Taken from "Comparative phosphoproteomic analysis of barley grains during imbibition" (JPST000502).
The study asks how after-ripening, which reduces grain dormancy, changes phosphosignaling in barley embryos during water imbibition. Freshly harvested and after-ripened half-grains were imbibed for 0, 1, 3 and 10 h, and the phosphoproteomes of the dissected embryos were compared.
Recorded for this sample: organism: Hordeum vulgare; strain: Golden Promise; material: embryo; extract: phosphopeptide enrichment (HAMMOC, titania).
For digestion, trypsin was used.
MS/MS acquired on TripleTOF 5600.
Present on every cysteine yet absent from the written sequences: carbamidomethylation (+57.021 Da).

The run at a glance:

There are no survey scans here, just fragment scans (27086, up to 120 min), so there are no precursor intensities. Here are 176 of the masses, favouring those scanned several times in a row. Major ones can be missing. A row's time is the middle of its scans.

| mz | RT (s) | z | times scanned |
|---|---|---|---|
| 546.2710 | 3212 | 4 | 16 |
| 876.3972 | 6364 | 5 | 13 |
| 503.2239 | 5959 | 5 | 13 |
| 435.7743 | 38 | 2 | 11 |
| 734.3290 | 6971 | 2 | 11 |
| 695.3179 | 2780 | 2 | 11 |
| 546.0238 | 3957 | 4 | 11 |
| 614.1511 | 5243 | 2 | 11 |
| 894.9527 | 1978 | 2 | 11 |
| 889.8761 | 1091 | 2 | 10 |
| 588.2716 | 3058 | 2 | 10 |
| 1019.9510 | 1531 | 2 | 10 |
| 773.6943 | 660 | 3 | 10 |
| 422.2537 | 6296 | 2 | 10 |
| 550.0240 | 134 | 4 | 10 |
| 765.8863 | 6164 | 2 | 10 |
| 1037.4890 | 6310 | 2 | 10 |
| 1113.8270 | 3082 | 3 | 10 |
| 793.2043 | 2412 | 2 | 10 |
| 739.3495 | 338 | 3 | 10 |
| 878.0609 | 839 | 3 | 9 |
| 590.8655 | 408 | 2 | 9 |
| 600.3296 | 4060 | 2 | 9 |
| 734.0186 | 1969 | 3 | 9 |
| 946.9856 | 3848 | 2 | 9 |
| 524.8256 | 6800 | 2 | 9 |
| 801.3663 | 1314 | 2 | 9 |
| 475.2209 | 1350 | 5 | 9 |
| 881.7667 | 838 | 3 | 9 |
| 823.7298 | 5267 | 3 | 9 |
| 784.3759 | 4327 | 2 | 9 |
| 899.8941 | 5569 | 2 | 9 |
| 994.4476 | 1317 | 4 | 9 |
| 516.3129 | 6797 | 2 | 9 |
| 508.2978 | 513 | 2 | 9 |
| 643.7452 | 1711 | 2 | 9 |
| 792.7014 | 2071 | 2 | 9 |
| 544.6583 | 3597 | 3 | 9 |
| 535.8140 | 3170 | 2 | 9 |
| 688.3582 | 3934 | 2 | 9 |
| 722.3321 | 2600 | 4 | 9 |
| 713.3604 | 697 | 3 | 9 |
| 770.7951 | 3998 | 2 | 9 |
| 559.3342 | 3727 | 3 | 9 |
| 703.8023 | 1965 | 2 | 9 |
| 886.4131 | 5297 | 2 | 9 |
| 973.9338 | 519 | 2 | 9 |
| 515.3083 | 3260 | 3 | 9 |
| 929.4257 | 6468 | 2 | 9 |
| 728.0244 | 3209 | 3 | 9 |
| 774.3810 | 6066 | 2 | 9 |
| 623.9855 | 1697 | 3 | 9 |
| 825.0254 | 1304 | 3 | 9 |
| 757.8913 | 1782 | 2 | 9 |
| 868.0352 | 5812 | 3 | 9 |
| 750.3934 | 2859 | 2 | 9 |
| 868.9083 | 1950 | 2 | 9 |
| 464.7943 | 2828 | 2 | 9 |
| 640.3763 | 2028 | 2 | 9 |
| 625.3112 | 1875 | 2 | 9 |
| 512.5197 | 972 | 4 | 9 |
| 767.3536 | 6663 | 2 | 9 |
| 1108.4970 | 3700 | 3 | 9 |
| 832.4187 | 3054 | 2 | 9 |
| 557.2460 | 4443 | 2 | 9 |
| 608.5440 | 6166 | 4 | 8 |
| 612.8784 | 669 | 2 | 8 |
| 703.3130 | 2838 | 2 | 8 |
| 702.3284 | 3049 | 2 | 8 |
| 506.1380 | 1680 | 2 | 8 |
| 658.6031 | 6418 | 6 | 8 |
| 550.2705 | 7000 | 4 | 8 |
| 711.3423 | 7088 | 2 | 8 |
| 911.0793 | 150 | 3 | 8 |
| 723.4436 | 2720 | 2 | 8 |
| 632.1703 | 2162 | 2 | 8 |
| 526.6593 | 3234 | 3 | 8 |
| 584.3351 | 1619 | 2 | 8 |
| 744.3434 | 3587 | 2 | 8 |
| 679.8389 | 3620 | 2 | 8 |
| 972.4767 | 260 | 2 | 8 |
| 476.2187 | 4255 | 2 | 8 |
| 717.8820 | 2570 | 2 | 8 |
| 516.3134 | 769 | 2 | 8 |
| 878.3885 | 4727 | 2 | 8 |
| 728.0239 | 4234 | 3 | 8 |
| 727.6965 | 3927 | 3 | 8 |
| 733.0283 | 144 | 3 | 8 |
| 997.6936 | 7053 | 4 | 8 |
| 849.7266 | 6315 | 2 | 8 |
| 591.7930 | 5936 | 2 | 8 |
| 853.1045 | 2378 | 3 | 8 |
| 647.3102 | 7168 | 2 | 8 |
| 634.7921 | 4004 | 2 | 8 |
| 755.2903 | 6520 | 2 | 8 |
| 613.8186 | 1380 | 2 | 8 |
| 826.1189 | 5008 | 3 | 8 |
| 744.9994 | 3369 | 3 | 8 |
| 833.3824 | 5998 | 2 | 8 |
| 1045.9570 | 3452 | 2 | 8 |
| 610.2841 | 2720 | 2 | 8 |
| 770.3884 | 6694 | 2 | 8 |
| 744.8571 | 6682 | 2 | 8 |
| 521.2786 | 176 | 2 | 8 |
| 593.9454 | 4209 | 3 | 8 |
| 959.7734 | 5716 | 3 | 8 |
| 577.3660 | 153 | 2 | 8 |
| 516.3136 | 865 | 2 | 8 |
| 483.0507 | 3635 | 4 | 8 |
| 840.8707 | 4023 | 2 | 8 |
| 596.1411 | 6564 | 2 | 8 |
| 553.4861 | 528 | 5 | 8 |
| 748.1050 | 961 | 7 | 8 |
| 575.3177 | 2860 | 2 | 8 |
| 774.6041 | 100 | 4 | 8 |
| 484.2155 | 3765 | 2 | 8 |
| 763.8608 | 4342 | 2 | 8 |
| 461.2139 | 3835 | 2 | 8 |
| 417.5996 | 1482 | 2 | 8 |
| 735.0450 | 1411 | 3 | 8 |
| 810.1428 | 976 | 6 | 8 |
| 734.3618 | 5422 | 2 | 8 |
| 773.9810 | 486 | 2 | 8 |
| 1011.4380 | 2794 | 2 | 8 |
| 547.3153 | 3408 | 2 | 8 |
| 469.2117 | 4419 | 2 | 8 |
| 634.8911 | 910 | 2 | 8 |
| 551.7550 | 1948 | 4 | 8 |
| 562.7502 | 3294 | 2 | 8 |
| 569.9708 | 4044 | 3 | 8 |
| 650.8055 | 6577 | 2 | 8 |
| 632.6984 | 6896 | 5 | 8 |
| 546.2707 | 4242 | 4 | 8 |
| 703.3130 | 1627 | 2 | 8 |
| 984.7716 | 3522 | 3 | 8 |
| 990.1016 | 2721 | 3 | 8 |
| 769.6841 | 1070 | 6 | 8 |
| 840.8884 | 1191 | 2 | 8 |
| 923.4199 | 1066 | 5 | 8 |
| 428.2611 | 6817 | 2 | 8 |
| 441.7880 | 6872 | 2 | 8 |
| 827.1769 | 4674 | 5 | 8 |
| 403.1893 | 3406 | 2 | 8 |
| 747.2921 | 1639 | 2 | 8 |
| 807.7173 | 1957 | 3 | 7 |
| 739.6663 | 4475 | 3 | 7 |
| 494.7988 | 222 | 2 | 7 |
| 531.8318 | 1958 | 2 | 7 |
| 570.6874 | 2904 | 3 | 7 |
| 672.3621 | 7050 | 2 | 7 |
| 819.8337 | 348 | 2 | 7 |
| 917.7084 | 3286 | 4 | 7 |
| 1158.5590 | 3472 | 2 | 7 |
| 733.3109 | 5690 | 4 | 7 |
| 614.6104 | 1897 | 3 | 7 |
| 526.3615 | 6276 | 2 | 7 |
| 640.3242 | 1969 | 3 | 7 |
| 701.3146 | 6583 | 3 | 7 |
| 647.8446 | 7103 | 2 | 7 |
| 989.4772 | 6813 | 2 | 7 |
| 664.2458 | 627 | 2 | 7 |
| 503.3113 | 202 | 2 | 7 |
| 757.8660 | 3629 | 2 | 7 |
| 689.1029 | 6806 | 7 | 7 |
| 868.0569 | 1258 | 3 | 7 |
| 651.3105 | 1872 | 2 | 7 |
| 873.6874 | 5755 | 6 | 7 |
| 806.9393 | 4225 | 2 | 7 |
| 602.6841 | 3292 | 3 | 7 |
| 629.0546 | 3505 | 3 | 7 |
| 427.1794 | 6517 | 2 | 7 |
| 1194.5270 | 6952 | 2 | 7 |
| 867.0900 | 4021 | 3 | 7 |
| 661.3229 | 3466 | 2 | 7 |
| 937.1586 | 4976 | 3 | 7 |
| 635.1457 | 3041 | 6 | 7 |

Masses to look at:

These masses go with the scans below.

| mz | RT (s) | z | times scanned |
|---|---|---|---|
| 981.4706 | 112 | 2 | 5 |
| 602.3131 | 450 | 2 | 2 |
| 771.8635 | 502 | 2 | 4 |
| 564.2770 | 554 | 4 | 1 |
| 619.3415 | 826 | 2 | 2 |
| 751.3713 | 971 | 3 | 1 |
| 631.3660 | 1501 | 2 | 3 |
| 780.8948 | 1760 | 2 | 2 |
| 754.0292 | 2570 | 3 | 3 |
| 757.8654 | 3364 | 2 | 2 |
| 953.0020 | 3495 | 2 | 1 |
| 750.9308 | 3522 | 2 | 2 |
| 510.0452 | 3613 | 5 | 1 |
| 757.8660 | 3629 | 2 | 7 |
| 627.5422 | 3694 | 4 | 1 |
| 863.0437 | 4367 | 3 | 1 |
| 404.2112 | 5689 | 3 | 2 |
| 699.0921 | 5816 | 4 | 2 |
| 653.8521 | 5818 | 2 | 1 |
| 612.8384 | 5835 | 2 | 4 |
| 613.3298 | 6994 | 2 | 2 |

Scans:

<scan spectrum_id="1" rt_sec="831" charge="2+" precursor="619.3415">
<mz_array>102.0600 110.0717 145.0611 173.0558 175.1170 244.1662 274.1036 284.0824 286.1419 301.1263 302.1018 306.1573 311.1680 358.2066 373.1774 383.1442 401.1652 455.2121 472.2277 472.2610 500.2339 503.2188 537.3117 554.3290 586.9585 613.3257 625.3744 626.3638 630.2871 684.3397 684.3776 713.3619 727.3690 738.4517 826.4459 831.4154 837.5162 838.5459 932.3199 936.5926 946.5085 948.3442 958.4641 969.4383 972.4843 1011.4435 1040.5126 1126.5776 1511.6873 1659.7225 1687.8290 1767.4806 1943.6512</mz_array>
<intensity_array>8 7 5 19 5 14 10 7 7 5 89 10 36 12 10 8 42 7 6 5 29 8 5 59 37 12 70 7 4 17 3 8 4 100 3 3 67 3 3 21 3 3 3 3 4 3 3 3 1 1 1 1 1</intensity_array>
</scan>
Ions assigned: {"244.17": "y2", "358.21": "y3", "554.33": "y5", "625.37": "y6", "738.45": "y7", "837.52": "y8", "936.59": "y9", "173.06": "b2", "302.10": "b3", "401.17": "b4", "500.23": "b5", "613.33": "b6", "537.31": "y5-NH3", "284.08": "b3-H2O", "145.06": "a2", "274.10": "a3", "286.14": "internal-GEV"}
Hits:
1. DGEVVLAPVNPK, 0.99

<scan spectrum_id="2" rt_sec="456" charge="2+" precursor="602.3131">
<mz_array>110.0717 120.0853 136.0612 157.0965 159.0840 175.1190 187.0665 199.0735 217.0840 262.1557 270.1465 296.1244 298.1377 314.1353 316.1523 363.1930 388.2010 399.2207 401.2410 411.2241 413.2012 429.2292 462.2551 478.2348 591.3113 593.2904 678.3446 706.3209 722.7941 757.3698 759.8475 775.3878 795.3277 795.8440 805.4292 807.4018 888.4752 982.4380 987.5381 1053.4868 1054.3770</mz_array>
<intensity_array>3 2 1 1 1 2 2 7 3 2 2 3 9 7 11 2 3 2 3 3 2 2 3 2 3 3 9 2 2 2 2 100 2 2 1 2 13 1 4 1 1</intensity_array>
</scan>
Ions assigned: {"175.12": "y1", "262.16": "y2", "363.19": "y3", "591.31": "y5", "678.34": "y6", "775.39": "y7", "388.20": "y7++", "888.48": "y8", "987.54": "y9", "217.08": "b2", "316.15": "b3", "429.23": "b4", "757.37": "y7-H2O", "199.07": "b2-H2O", "298.14": "b3-H2O", "411.22": "b4-H2O", "401.24": "a4", "296.12": "internal-PSE-H2O", "314.14": "internal-PSE", "413.20": "internal-PSEV"}
Hits:
1. ESVLPSEVTSR, 0.99

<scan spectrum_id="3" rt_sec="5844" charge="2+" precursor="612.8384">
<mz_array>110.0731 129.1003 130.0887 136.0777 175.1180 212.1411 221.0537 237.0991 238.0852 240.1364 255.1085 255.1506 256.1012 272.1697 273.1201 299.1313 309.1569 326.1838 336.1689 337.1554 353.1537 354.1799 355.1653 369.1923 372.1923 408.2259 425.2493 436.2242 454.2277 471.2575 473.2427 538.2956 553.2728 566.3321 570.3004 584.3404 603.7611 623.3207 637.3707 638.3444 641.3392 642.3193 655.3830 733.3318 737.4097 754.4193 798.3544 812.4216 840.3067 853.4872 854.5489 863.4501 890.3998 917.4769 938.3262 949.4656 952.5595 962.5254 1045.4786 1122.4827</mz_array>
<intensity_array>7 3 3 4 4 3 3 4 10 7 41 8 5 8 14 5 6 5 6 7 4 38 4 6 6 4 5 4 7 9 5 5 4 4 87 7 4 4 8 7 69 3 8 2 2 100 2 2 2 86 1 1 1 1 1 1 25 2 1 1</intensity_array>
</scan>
Ions assigned: {"175.12": "y1", "272.17": "y2", "473.24": "y4", "570.30": "y5", "641.34": "y6", "754.42": "y7", "853.49": "y8", "952.56": "y9", "273.12": "b3", "372.19": "b4", "471.26": "b5", "584.34": "b6", "655.38": "b7", "369.19": "y3-NH3", "553.27": "y5-NH3", "623.32": "y6-H2O", "255.11": "b3-H2O", "354.18": "b4-H2O", "355.17": "b4-NH3", "454.23": "b5-NH3", "566.33": "b6-H2O", "637.37": "b7-H2O", "638.34": "b7-NH3"}
Hits:
1. NGTVVLAPSNPR, 0.99

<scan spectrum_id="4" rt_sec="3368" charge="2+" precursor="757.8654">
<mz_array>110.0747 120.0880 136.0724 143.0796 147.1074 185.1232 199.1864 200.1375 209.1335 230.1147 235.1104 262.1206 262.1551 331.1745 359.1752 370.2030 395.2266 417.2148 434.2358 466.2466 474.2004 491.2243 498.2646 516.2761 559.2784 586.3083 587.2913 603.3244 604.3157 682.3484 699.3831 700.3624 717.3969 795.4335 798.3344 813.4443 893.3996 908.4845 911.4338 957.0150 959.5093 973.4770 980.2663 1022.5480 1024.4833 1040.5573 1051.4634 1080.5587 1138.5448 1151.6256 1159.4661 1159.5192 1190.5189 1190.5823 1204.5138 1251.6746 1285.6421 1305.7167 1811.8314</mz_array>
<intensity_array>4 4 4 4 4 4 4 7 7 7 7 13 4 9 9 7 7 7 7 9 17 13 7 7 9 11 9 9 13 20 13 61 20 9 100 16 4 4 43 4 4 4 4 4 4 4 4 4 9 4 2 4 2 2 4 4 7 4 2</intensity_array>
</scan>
Ions assigned: {"798.33": "y8", "911.43": "y9", "1138.54": "y11", "1285.64": "y12", "143.08": "b2", "230.11": "b3", "491.22": "b5", "604.32": "b6", "717.40": "b7", "516.28": "y6-H3PO4", "603.32": "y7-H3PO4", "813.44": "y9-H3PO4", "893.40": "y9-H2O", "1040.56": "y11-H3PO4", "359.18": "b4-H2O", "474.20": "b5-NH3", "586.31": "b6-H2O", "587.29": "b6-NH3", "699.38": "b7-H2O", "700.36": "b7-NH3", "1051.46": "b10-NH3", "235.11": "internal-SF", "262.12": "internal-FN"}
Hits:
1. AASFNIIPSS(+79.97)TGAAK, 0.50
2. AASFNIIPSST(+79.97)GAAK, 0.35
3. AASFNIIPS(+79.97)STGAAK, 0.10
Localization is not certain.

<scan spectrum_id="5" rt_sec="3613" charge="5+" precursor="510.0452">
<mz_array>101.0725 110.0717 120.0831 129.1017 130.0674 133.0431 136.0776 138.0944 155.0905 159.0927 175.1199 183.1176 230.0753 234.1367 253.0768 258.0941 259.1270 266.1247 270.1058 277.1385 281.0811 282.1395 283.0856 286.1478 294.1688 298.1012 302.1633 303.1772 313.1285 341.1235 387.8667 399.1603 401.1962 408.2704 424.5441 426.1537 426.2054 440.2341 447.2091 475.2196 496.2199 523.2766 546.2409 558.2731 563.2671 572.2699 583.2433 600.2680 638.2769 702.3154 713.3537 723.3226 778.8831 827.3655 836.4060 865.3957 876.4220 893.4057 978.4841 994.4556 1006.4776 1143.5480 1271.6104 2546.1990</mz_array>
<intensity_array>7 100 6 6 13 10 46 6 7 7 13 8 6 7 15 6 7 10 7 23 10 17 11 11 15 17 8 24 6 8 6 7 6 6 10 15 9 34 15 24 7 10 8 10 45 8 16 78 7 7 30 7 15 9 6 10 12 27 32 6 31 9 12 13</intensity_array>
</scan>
Ions assigned: {"175.12": "y1", "303.18": "y2", "440.23": "y3", "600.27": "y4", "713.35": "y5", "876.42": "y6", "702.32": "y11++", "294.17": "b2", "563.27": "b5", "282.14": "b5++", "893.41": "b8", "447.21": "b8++", "1006.48": "b9", "1143.55": "b10", "572.27": "b10++", "1271.61": "b11", "424.54": "b11+++", "778.88": "b14++", "286.15": "y2-NH3", "583.24": "y4-NH3", "277.14": "b2-NH3", "546.24": "b5-NH3", "827.37": "b15-NH3++", "2546.20": "p", "266.12": "internal-HQ", "426.15": "internal-CHQ", "101.07": "Q immonium", "110.07": "H immonium", "133.04": "C(cam) immonium", "136.08": "Y immonium", "159.09": "W immonium"}
Hits:
1. HRGPDWSGLHQVADNYLCHQR, 0.99

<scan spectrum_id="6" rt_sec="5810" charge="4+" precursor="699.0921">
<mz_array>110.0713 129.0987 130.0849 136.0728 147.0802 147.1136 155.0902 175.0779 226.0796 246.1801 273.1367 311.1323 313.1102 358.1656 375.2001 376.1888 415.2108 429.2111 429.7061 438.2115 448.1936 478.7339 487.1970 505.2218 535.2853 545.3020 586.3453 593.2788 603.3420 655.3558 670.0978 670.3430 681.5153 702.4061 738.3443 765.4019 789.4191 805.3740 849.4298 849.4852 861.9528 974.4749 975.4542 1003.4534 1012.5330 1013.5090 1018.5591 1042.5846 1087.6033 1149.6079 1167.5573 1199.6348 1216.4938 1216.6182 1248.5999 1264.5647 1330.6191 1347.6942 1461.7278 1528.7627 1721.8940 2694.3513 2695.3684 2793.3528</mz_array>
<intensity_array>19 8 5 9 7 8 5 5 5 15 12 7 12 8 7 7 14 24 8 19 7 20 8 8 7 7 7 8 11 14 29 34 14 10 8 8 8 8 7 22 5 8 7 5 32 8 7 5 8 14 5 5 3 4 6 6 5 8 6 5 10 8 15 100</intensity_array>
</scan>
Ions assigned: {"147.11": "y1", "246.18": "y2", "603.34": "y5", "702.41": "y6", "849.49": "y7", "1012.53": "y8", "1149.61": "y9", "1347.69": "y11", "1461.73": "y12", "1721.89": "y14", "487.20": "b9++", "593.28": "b11++", "130.08": "y1-NH3", "738.34": "b8-H3PO4", "438.21": "b9-H3PO4++", "974.47": "b10-H3PO4", "2793.35": "p", "376.19": "internal-FVE", "110.07": "H immonium", "136.07": "Y immonium"}
Hits:
1. SSSS(+79.97)PRGPHVIFNPTHYFVEEVVK, 0.50
2. S(+79.97)SSSPRGPHVIFNPTHYFVEEVVK, 0.25
3. SS(+79.97)SSPRGPHVIFNPTHYFVEEVVK, 0.15
4. SSS(+79.97)SPRGPHVIFNPTHYFVEEVVK, 0.10
Localization is not certain.

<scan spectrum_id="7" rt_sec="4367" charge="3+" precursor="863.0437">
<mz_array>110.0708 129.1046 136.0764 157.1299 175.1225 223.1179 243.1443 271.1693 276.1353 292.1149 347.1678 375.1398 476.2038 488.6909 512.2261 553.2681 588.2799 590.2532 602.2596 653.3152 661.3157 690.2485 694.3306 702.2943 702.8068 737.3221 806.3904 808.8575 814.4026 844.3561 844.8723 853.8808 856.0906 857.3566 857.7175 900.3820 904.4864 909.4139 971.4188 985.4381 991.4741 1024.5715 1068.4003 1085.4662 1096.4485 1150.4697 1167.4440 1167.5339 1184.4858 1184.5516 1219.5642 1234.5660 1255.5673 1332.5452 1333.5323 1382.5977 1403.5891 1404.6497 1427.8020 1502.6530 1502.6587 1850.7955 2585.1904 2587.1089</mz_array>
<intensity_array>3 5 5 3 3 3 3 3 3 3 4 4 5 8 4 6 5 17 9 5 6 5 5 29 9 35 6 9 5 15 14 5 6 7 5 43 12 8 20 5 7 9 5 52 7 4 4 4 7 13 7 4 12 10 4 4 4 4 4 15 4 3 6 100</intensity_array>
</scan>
Ions assigned: {"347.17": "y3", "476.20": "y4", "590.25": "y5", "737.32": "y6", "900.38": "y7", "971.42": "y8", "1085.47": "y9", "1184.55": "y10", "1255.57": "y11", "488.69": "b8++", "602.26": "b10++", "1332.55": "b11", "1403.59": "b12", "702.29": "b12++", "1502.65": "b13", "808.86": "b14++", "844.36": "b15++", "1850.80": "b16", "991.47": "b9-H3PO4", "553.27": "b10-H3PO4++", "1234.57": "b11-H3PO4", "653.32": "b12-H3PO4++", "857.36": "p-NH3+++", "2587.11": "p", "110.07": "H immonium", "136.08": "Y immonium"}
Hits:
1. KLEEHS(+79.97)GDLNEAVNAYFNEGDR, 0.99

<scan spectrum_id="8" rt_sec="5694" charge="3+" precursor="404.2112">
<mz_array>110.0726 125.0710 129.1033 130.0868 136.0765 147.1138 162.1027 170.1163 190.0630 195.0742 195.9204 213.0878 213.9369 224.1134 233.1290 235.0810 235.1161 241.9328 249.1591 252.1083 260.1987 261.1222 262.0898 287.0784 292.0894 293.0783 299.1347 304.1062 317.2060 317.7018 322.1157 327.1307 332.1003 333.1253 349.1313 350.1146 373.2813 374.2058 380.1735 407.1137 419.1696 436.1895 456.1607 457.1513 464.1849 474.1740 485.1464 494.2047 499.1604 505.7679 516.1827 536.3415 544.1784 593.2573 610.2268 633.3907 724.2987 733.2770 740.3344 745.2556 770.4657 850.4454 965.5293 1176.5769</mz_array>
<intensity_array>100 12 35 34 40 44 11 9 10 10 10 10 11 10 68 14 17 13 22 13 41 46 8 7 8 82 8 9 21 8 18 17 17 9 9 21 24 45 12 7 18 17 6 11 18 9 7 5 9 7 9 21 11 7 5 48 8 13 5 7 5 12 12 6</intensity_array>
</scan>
Ions assigned: {"147.11": "y1", "260.20": "y2", "373.28": "y3", "536.34": "y4", "633.39": "y5", "317.21": "y5++", "770.47": "y6", "327.13": "b3", "129.10": "y1-H2O", "130.09": "y1-NH3", "195.07": "b2-NH3", "299.13": "a3", "110.07": "H immonium", "136.08": "Y immonium"}
Hits:
1. NPDNHPYLLK, 0.99

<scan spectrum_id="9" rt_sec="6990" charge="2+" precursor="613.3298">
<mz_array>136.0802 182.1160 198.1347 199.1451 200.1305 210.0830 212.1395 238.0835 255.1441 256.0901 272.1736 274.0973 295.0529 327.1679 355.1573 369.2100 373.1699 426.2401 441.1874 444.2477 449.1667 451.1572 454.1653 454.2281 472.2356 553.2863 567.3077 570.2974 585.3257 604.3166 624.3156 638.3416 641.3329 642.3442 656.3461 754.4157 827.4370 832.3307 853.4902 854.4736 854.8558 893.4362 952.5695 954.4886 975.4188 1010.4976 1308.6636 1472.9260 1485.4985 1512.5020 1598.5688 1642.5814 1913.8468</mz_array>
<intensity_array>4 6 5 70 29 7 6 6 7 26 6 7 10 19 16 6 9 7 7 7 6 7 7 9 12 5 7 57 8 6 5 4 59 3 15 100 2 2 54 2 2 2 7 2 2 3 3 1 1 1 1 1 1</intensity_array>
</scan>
Compared with scan 3, the neutral mass is about 0.98 Da heavier. Recurring here: that scan's y2, y5, y6, y7, y8 and y9. Shifted by that mass: that scan's b4 to 373.17, b5 to 472.24, b6 to 585.33.
Ions assigned: {"272.17": "y2", "570.30": "y5", "641.33": "y6", "754.42": "y7", "853.49": "y8", "952.57": "y9", "373.17": "b4", "472.24": "b5", "585.33": "b6", "954.49": "b10", "255.14": "y2-NH3", "624.32": "y6-NH3", "256.09": "b3-H2O", "355.16": "b4-H2O", "454.23": "b5-H2O", "567.31": "b6-H2O", "638.34": "b7-H2O", "444.25": "a5", "604.32": "p-H2O++", "199.15": "internal-VV", "369.21": "internal-LAPS"}
Hits:
1. N(+0.98)GTVVLAPSNPR, 0.99

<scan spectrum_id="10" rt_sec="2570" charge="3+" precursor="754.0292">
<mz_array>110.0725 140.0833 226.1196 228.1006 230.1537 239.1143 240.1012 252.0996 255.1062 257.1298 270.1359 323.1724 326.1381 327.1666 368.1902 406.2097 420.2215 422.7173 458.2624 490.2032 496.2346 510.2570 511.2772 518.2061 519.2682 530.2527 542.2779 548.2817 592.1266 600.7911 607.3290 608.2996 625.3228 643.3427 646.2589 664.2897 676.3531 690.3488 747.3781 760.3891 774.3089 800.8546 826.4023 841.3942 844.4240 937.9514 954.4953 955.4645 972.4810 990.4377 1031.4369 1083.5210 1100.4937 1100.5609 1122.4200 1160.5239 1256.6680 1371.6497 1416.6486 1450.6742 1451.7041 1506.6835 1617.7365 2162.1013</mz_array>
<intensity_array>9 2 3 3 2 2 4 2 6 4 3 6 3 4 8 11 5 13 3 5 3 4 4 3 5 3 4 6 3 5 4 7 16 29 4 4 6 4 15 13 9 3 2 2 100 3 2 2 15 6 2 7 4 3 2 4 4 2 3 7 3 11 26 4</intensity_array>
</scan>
Ions assigned: {"406.21": "y4", "690.35": "y7", "747.38": "y8", "844.42": "y9", "422.72": "y9++", "972.48": "y10", "1100.56": "y11", "1617.74": "y16", "937.95": "y19++", "530.25": "b6", "643.34": "b7", "1160.52": "b12", "1416.65": "b14", "826.40": "y9-H2O", "955.46": "y10-NH3", "1083.52": "y11-NH3", "760.39": "y16-H3PO4++", "800.85": "y16-NH3++", "255.11": "b3-H2O", "368.19": "b4-H2O", "625.32": "b7-H2O", "226.12": "internal-QP", "646.26": "internal-PS(+79.97)PGVQ"}
Hits:
1. NASLSGIPS(+79.97)PGVQQPGGNISGSR, 0.90

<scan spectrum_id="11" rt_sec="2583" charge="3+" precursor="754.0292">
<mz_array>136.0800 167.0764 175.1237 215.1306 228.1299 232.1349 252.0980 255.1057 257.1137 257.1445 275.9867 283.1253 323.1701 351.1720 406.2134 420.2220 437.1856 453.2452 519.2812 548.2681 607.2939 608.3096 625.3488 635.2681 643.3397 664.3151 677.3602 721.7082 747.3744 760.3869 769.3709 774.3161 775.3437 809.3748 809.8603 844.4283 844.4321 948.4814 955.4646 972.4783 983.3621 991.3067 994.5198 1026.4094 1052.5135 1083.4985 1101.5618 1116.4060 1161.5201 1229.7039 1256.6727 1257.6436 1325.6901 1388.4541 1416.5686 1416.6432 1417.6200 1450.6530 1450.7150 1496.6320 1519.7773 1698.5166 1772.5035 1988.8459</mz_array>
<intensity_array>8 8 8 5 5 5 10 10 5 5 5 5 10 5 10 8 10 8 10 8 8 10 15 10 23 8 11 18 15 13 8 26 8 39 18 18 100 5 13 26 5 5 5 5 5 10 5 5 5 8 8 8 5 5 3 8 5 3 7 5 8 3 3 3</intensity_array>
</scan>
The same precursor as scan 10 and at about the same time. Shared peaks include scan 10's b7, b14, y8, y9 and y10.
Ions assigned: {"519.28": "y5", "747.37": "y8", "844.43": "y9", "972.48": "y10", "677.36": "y14++", "809.37": "y16++", "643.34": "b7", "1416.64": "b14", "955.46": "y10-NH3", "1083.50": "y11-NH3", "1519.78": "y16-H3PO4", "760.39": "y16-H3PO4++", "255.11": "b3-H2O", "453.25": "internal-VQQP"}
Hits:
1. NASLSGIPS(+79.97)PGVQQPGGNISGSR, 0.90

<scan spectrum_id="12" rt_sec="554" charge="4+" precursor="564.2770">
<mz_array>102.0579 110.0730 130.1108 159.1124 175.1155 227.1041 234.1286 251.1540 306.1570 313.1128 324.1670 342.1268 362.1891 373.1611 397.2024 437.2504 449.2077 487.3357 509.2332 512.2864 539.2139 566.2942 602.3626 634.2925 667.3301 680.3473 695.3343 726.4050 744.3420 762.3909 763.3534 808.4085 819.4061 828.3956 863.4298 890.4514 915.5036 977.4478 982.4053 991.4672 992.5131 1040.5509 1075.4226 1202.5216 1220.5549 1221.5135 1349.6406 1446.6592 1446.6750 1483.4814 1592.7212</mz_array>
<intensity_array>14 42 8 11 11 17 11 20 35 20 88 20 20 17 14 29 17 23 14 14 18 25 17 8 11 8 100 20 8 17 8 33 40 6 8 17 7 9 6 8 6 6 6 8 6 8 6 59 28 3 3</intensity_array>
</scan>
Ions assigned: {"487.34": "y4", "602.36": "y5", "762.39": "y6", "819.41": "y7", "890.45": "y8", "1220.55": "y11", "1446.66": "y13", "324.17": "b3", "437.25": "b4", "566.29": "b5", "695.33": "b6", "808.41": "b7", "306.16": "b3-H2O", "159.11": "a2", "227.10": "internal-PE", "342.13": "internal-PED", "509.23": "internal-HIEE", "110.07": "H immonium"}
Hits:
1. SVHIEEIPEDNTAGCDAIRK, 0.99

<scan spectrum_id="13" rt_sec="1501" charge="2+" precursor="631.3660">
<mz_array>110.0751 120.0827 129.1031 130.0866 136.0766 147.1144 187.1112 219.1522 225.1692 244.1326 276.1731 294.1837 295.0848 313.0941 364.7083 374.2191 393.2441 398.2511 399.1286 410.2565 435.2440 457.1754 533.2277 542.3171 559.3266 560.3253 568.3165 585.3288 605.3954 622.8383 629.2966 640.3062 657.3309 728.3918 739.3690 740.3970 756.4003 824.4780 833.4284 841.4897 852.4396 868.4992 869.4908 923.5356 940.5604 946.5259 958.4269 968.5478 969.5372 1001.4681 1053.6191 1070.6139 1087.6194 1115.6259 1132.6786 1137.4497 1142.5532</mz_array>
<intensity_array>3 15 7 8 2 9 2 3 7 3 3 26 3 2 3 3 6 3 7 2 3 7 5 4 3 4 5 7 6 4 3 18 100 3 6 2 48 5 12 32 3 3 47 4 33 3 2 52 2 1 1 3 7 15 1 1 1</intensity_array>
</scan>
Ions assigned: {"147.11": "y1", "294.18": "y2", "393.24": "y3", "605.40": "y5", "398.25": "b3", "657.33": "b6", "756.40": "b7", "869.49": "b8", "435.24": "b8++", "968.55": "b9", "1115.63": "b10", "129.10": "y1-H2O", "130.09": "y1-NH3", "276.17": "y2-H2O", "1087.62": "y10-H2O", "640.31": "b6-NH3", "739.37": "b7-NH3", "841.49": "a8", "940.56": "a9", "120.08": "F immonium"}
Hits:
1. RIQSGDVLVFK, 0.99

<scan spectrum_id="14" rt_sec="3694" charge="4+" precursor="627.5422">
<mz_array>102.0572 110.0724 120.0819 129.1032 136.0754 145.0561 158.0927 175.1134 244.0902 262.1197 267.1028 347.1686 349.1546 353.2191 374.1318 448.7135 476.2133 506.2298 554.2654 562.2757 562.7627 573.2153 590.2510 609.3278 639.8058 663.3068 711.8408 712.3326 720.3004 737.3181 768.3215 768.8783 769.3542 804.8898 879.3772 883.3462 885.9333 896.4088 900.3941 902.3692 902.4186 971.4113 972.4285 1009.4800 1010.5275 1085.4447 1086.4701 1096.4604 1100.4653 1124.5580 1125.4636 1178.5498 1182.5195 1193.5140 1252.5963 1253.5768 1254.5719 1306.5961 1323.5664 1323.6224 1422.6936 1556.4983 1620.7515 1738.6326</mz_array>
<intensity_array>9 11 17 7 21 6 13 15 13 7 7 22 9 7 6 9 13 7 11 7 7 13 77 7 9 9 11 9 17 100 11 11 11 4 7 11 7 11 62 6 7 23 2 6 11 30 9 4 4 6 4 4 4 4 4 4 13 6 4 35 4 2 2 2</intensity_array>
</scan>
Against scan 7, the neutral mass is about 79.97 Da lighter. Shared peaks include that scan's y3, y4, y5, y6, y7, y8 and y9. Moved by the same mass, divided by the ion's charge: scan 7's b8++ to 448.71, b10++ to 562.28, b11 to 1252.60, b12 to 1323.62, b13 to 1422.69.
Ions assigned: {"347.17": "y3", "476.21": "y4", "590.25": "y5", "737.32": "y6", "900.39": "y7", "971.41": "y8", "1085.44": "y9", "896.41": "b8", "448.71": "b8++", "1009.48": "b9", "562.28": "b10++", "1252.60": "b11", "1323.62": "b12", "1422.69": "b13", "711.84": "b13++", "768.88": "b14++", "885.93": "b16++", "158.09": "y1-NH3", "573.22": "y5-NH3", "720.30": "y6-NH3", "883.35": "y7-NH3", "353.22": "b3-H2O", "879.38": "b8-NH3", "1306.60": "b12-NH3", "262.12": "internal-FN", "349.15": "internal-NAY", "110.07": "H immonium", "120.08": "F immonium", "136.08": "Y immonium"}
Hits:
1. KLEEHSGDLNEAVNAYFNEGDR, 0.99

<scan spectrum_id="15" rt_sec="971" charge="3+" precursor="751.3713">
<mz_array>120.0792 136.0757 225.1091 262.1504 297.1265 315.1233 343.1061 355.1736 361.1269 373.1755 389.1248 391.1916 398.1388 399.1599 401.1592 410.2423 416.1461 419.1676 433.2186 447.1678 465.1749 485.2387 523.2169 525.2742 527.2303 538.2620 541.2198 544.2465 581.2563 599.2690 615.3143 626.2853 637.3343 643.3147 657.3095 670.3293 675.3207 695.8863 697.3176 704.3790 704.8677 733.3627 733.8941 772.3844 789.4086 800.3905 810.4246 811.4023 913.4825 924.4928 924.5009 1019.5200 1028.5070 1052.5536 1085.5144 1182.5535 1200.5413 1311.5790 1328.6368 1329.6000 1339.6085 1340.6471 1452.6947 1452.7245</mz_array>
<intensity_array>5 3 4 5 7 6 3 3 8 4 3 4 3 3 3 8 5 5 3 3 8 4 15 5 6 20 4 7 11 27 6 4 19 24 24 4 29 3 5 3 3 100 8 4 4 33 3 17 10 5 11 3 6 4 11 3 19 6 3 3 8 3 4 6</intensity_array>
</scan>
Ions assigned: {"262.15": "y2", "391.19": "y3", "538.26": "y4", "637.33": "y5", "800.39": "y6", "913.48": "y7", "1028.51": "y8", "1085.51": "y9", "1200.54": "y10", "1328.64": "y11", "544.25": "b5", "643.31": "b6", "811.40": "b8", "924.49": "b9", "1052.55": "b10", "1339.61": "b13", "1452.72": "b14", "1182.55": "y10-H2O", "1311.58": "y11-NH3", "399.16": "b4-NH3", "527.23": "b5-NH3", "626.29": "b6-NH3", "410.24": "internal-PALQ", "120.08": "F immonium", "136.08": "Y immonium"}
Hits:
1. NPFGQVPALQDGDLYVFESR, 0.99

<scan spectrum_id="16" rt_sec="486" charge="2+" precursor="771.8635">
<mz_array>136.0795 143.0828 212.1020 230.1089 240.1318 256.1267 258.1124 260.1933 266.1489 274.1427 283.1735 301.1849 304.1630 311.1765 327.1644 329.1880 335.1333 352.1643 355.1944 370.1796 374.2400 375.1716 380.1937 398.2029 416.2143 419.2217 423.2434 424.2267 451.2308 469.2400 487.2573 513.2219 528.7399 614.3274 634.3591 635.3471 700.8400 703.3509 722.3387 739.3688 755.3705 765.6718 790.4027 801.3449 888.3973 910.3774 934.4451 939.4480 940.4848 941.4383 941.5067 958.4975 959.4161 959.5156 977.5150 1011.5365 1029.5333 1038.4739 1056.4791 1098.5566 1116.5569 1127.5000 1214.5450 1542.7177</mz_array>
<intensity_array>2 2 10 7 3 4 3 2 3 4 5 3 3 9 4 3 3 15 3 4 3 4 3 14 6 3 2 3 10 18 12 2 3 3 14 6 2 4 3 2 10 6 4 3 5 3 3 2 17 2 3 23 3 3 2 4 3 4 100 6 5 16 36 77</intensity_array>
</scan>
Ions assigned: {"260.19": "y2", "374.24": "y3", "634.36": "y5", "801.34": "y6", "888.40": "y7", "959.42": "y8", "1056.48": "y9", "528.74": "y9++", "1127.50": "y10", "1214.55": "y11", "700.84": "y13++", "143.08": "b2", "329.19": "b4", "416.21": "b5", "487.26": "b6", "790.40": "y7-H3PO4", "958.50": "y9-H3PO4", "1038.47": "y9-H2O", "1029.53": "y10-H3PO4", "1116.56": "y11-H3PO4", "212.10": "b3-H2O", "311.18": "b4-H2O", "398.20": "b5-H2O", "469.24": "b6-H2O", "301.18": "a4", "1542.72": "p", "327.16": "internal-SAPA"}
Hits:
1. AASVSAPASS(+79.97)PYNLK, 0.95
2. AASVSAPAS(+79.97)SPYNLK, 0.05
Localization is not certain.

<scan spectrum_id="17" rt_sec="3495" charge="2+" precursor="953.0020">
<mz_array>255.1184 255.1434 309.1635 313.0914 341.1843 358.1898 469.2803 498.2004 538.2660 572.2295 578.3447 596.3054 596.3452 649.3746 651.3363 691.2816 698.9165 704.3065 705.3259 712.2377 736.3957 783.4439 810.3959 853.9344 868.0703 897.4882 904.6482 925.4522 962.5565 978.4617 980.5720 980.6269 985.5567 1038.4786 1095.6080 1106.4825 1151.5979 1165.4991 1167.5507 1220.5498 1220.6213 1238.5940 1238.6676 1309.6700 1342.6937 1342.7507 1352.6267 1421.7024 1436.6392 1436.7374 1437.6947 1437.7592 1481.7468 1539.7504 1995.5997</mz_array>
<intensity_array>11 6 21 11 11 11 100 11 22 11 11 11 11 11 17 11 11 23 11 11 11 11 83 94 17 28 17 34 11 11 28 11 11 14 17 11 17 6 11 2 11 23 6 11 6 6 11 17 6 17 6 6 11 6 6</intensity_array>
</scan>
Ions assigned: {"469.28": "y4", "810.40": "y7", "1151.60": "y10", "1309.67": "y12", "1481.75": "y14", "853.93": "y17++", "596.35": "b7", "980.57": "b11", "1095.61": "b12", "1436.74": "b15", "1220.62": "y11-H2O", "649.37": "b8-H2O", "736.40": "b9-H2O", "962.56": "b11-H2O"}
Hits:
1. VVPAGTAASLLDPEDPPQK, 0.90

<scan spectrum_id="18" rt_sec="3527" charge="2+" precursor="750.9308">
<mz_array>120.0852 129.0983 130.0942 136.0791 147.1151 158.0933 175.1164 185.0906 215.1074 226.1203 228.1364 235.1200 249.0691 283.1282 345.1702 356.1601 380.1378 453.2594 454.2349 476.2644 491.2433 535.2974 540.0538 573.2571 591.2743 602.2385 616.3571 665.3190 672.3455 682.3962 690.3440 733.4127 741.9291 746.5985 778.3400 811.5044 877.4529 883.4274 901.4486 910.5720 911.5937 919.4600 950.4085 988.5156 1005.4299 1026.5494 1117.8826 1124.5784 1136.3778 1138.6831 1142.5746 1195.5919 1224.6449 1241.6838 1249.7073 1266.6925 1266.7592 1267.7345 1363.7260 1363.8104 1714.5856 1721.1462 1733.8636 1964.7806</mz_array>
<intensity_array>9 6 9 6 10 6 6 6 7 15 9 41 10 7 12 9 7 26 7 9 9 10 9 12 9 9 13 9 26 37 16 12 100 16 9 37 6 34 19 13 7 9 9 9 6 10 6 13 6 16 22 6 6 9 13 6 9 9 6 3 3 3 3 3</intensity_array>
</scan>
Ions assigned: {"147.12": "y1", "811.50": "y7", "910.57": "y8", "1138.68": "y10", "1266.76": "y11", "1363.81": "y12", "682.40": "y12++", "235.12": "b2", "476.26": "b4", "690.34": "b6", "901.45": "b8", "1142.57": "b10", "1241.68": "b11", "1249.71": "y11-NH3", "345.17": "b3-H2O", "672.35": "b6-H2O", "883.43": "b8-H2O", "1124.58": "b10-H2O", "1224.64": "b11-NH3", "741.93": "p-H2O++", "226.12": "internal-PQ", "228.14": "internal-NL"}
Hits:
1. HPQIDVPNLQVIK, 0.99

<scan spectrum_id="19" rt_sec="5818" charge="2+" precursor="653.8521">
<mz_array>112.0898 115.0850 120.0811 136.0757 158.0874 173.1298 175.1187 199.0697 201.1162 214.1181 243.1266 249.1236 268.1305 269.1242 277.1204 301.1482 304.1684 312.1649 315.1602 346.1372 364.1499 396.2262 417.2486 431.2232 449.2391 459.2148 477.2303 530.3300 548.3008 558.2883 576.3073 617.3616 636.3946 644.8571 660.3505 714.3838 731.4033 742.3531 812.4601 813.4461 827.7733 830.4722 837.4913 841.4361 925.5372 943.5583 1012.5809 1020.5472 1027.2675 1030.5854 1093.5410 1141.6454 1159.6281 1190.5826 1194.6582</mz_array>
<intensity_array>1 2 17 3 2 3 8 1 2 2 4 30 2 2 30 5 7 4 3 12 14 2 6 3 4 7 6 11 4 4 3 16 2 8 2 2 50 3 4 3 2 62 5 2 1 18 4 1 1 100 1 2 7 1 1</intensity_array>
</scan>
Ions assigned: {"175.12": "y1", "417.25": "y3", "530.33": "y4", "617.36": "y5", "731.40": "y6", "830.47": "y7", "943.56": "y8", "1030.59": "y9", "1159.63": "y10", "277.12": "b2", "364.15": "b3", "477.23": "b4", "576.31": "b5", "714.38": "y6-NH3", "812.46": "y7-H2O", "813.45": "y7-NH3", "925.54": "y8-H2O", "1012.58": "y9-H2O", "346.14": "b3-H2O", "558.29": "b5-H2O", "249.12": "a2", "449.24": "a4", "644.86": "p-H2O++", "214.12": "internal-VN", "301.15": "internal-VNS", "120.08": "F immonium"}
Hits:
1. FESLVNSLIER, 0.99

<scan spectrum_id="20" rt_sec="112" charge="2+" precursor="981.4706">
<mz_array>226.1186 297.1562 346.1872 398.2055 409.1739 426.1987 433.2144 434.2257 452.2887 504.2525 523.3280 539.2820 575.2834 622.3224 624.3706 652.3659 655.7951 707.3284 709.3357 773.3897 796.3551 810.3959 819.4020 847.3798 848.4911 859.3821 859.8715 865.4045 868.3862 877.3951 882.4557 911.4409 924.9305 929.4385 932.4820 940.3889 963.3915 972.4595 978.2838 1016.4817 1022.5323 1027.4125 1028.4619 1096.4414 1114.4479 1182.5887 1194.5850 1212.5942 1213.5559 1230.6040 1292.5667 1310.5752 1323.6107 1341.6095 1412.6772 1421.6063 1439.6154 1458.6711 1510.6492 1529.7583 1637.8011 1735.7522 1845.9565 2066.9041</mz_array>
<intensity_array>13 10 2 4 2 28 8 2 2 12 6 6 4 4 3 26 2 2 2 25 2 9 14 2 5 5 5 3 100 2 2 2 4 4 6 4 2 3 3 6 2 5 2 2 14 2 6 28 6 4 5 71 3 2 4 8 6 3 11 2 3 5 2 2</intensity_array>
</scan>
Ions assigned: {"346.19": "y3", "433.21": "y4", "504.25": "y5", "575.28": "y6", "773.39": "y8", "940.39": "y9", "1027.41": "y10", "1114.45": "y11", "1310.58": "y13", "655.80": "y13++", "1439.62": "y14", "1510.65": "y15", "1735.75": "y17", "868.39": "y17++", "924.93": "y18++", "452.29": "b4", "523.33": "b5", "652.37": "b6", "848.49": "b8", "1022.53": "b10", "1458.67": "b14", "929.44": "y10-H3PO4", "1016.48": "y11-H3PO4", "1096.44": "y11-H2O", "1212.59": "y13-H3PO4", "1292.57": "y13-H2O", "1421.61": "y14-H2O", "1412.68": "y15-H3PO4", "1637.80": "y17-H3PO4", "819.40": "y17-H3PO4++", "859.38": "y17-H2O++", "859.87": "y17-NH3++", "624.37": "a6", "932.48": "p-H3PO4++", "972.46": "p-H2O++", "226.12": "internal-PQ", "297.16": "internal-PQA", "426.20": "internal-PQAE", "622.32": "internal-PQAEPV"}
Hits:
1. ILPQAEPVSSS(+79.97)PTAASGNR, 0.98

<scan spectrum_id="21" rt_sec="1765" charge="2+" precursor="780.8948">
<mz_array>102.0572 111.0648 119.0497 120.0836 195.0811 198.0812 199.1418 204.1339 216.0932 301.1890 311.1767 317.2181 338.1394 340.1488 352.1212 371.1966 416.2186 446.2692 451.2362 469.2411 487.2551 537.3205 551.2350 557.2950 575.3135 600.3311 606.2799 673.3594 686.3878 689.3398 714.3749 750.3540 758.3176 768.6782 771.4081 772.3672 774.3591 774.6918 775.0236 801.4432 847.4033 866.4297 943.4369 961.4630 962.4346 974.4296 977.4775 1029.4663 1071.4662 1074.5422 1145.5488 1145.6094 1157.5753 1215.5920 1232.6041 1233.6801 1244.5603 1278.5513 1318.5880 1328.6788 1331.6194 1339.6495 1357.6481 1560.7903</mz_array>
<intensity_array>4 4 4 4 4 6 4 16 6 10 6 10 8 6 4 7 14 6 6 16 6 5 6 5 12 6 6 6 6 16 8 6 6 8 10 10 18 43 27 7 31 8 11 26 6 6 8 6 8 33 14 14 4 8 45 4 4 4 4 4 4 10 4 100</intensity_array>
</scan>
Ions assigned: {"204.13": "y2", "317.22": "y3", "446.27": "y4", "575.31": "y5", "689.34": "y6", "847.40": "y8", "961.46": "y9", "1074.54": "y10", "1232.60": "y12", "673.36": "y13++", "416.22": "b5", "487.26": "b6", "600.33": "b7", "714.37": "b8", "771.41": "b9", "1244.56": "b13", "1357.65": "b14", "557.30": "y5-H2O", "943.44": "y9-H2O", "1215.59": "y12-NH3", "1328.68": "y13-NH3", "311.18": "b4-H2O", "469.24": "b6-H2O", "1339.65": "b14-H2O", "1560.79": "p"}
Hits:
1. GSALSALNGTNEEIGK, 0.99

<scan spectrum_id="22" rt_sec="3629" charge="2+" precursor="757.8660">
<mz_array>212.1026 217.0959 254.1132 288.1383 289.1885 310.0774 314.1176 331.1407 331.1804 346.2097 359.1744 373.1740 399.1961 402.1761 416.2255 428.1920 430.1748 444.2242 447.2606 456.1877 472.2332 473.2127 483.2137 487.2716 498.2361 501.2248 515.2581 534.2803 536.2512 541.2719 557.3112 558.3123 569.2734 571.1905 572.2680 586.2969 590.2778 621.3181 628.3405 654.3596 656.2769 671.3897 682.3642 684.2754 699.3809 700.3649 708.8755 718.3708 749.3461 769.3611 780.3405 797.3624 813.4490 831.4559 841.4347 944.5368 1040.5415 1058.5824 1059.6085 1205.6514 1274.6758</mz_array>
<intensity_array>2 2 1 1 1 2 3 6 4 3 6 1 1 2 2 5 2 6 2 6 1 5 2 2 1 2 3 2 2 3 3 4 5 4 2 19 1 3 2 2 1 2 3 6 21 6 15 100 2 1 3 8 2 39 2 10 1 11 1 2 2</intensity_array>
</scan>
Ions assigned: {"289.19": "y3", "346.21": "y4", "447.26": "y5", "534.28": "y6", "621.32": "y7", "718.37": "y8", "831.46": "y9", "416.23": "y9++", "944.54": "y10", "1058.58": "y11", "1205.65": "y12", "310.08": "b3", "571.19": "b5", "684.28": "b6", "797.36": "b7", "700.36": "y8-H2O", "813.45": "y9-H2O", "1274.68": "y13-H3PO4", "212.10": "b3-H3PO4", "359.17": "b4-H3PO4", "473.21": "b5-H3PO4", "586.30": "b6-H3PO4", "699.38": "b7-H3PO4", "780.34": "b7-NH3", "656.28": "a6", "769.36": "a7", "708.88": "p-H3PO4++", "749.35": "p-NH3++", "373.17": "internal-PSST"}
Hits:
1. AAS(+79.97)FNIIPSSTGAAK, 0.99

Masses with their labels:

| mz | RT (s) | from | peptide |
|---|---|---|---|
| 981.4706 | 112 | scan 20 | ILPQAEPVSSS(+79.97)PTAASGNR |
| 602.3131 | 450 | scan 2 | ESVLPSEVTSR |
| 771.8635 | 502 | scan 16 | AASVSAPASS(+79.97)PYNLK (site uncertain) |
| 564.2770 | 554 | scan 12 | SVHIEEIPEDNTAGCDAIRK |
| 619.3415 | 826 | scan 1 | DGEVVLAPVNPK |
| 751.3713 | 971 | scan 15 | NPFGQVPALQDGDLYVFESR |
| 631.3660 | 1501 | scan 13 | RIQSGDVLVFK |
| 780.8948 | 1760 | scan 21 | GSALSALNGTNEEIGK |
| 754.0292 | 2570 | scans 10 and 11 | NASLSGIPS(+79.97)PGVQQPGGNISGSR |
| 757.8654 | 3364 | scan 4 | AASFNIIPSS(+79.97)TGAAK (site uncertain) |
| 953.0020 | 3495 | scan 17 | VVPAGTAASLLDPEDPPQK |
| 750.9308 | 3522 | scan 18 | HPQIDVPNLQVIK |
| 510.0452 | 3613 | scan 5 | HRGPDWSGLHQVADNYLCHQR |
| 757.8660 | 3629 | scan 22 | AAS(+79.97)FNIIPSSTGAAK |
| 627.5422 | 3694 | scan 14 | KLEEHSGDLNEAVNAYFNEGDR |
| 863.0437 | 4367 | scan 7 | KLEEHS(+79.97)GDLNEAVNAYFNEGDR |
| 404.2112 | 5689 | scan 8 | NPDNHPYLLK |
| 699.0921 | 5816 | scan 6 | SSSS(+79.97)PRGPHVIFNPTHYFVEEVVK (site uncertain) |
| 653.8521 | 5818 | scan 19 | FESLVNSLIER |
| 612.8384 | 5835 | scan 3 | NGTVVLAPSNPR |
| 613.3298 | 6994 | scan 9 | N(+0.98)GTVVLAPSNPR |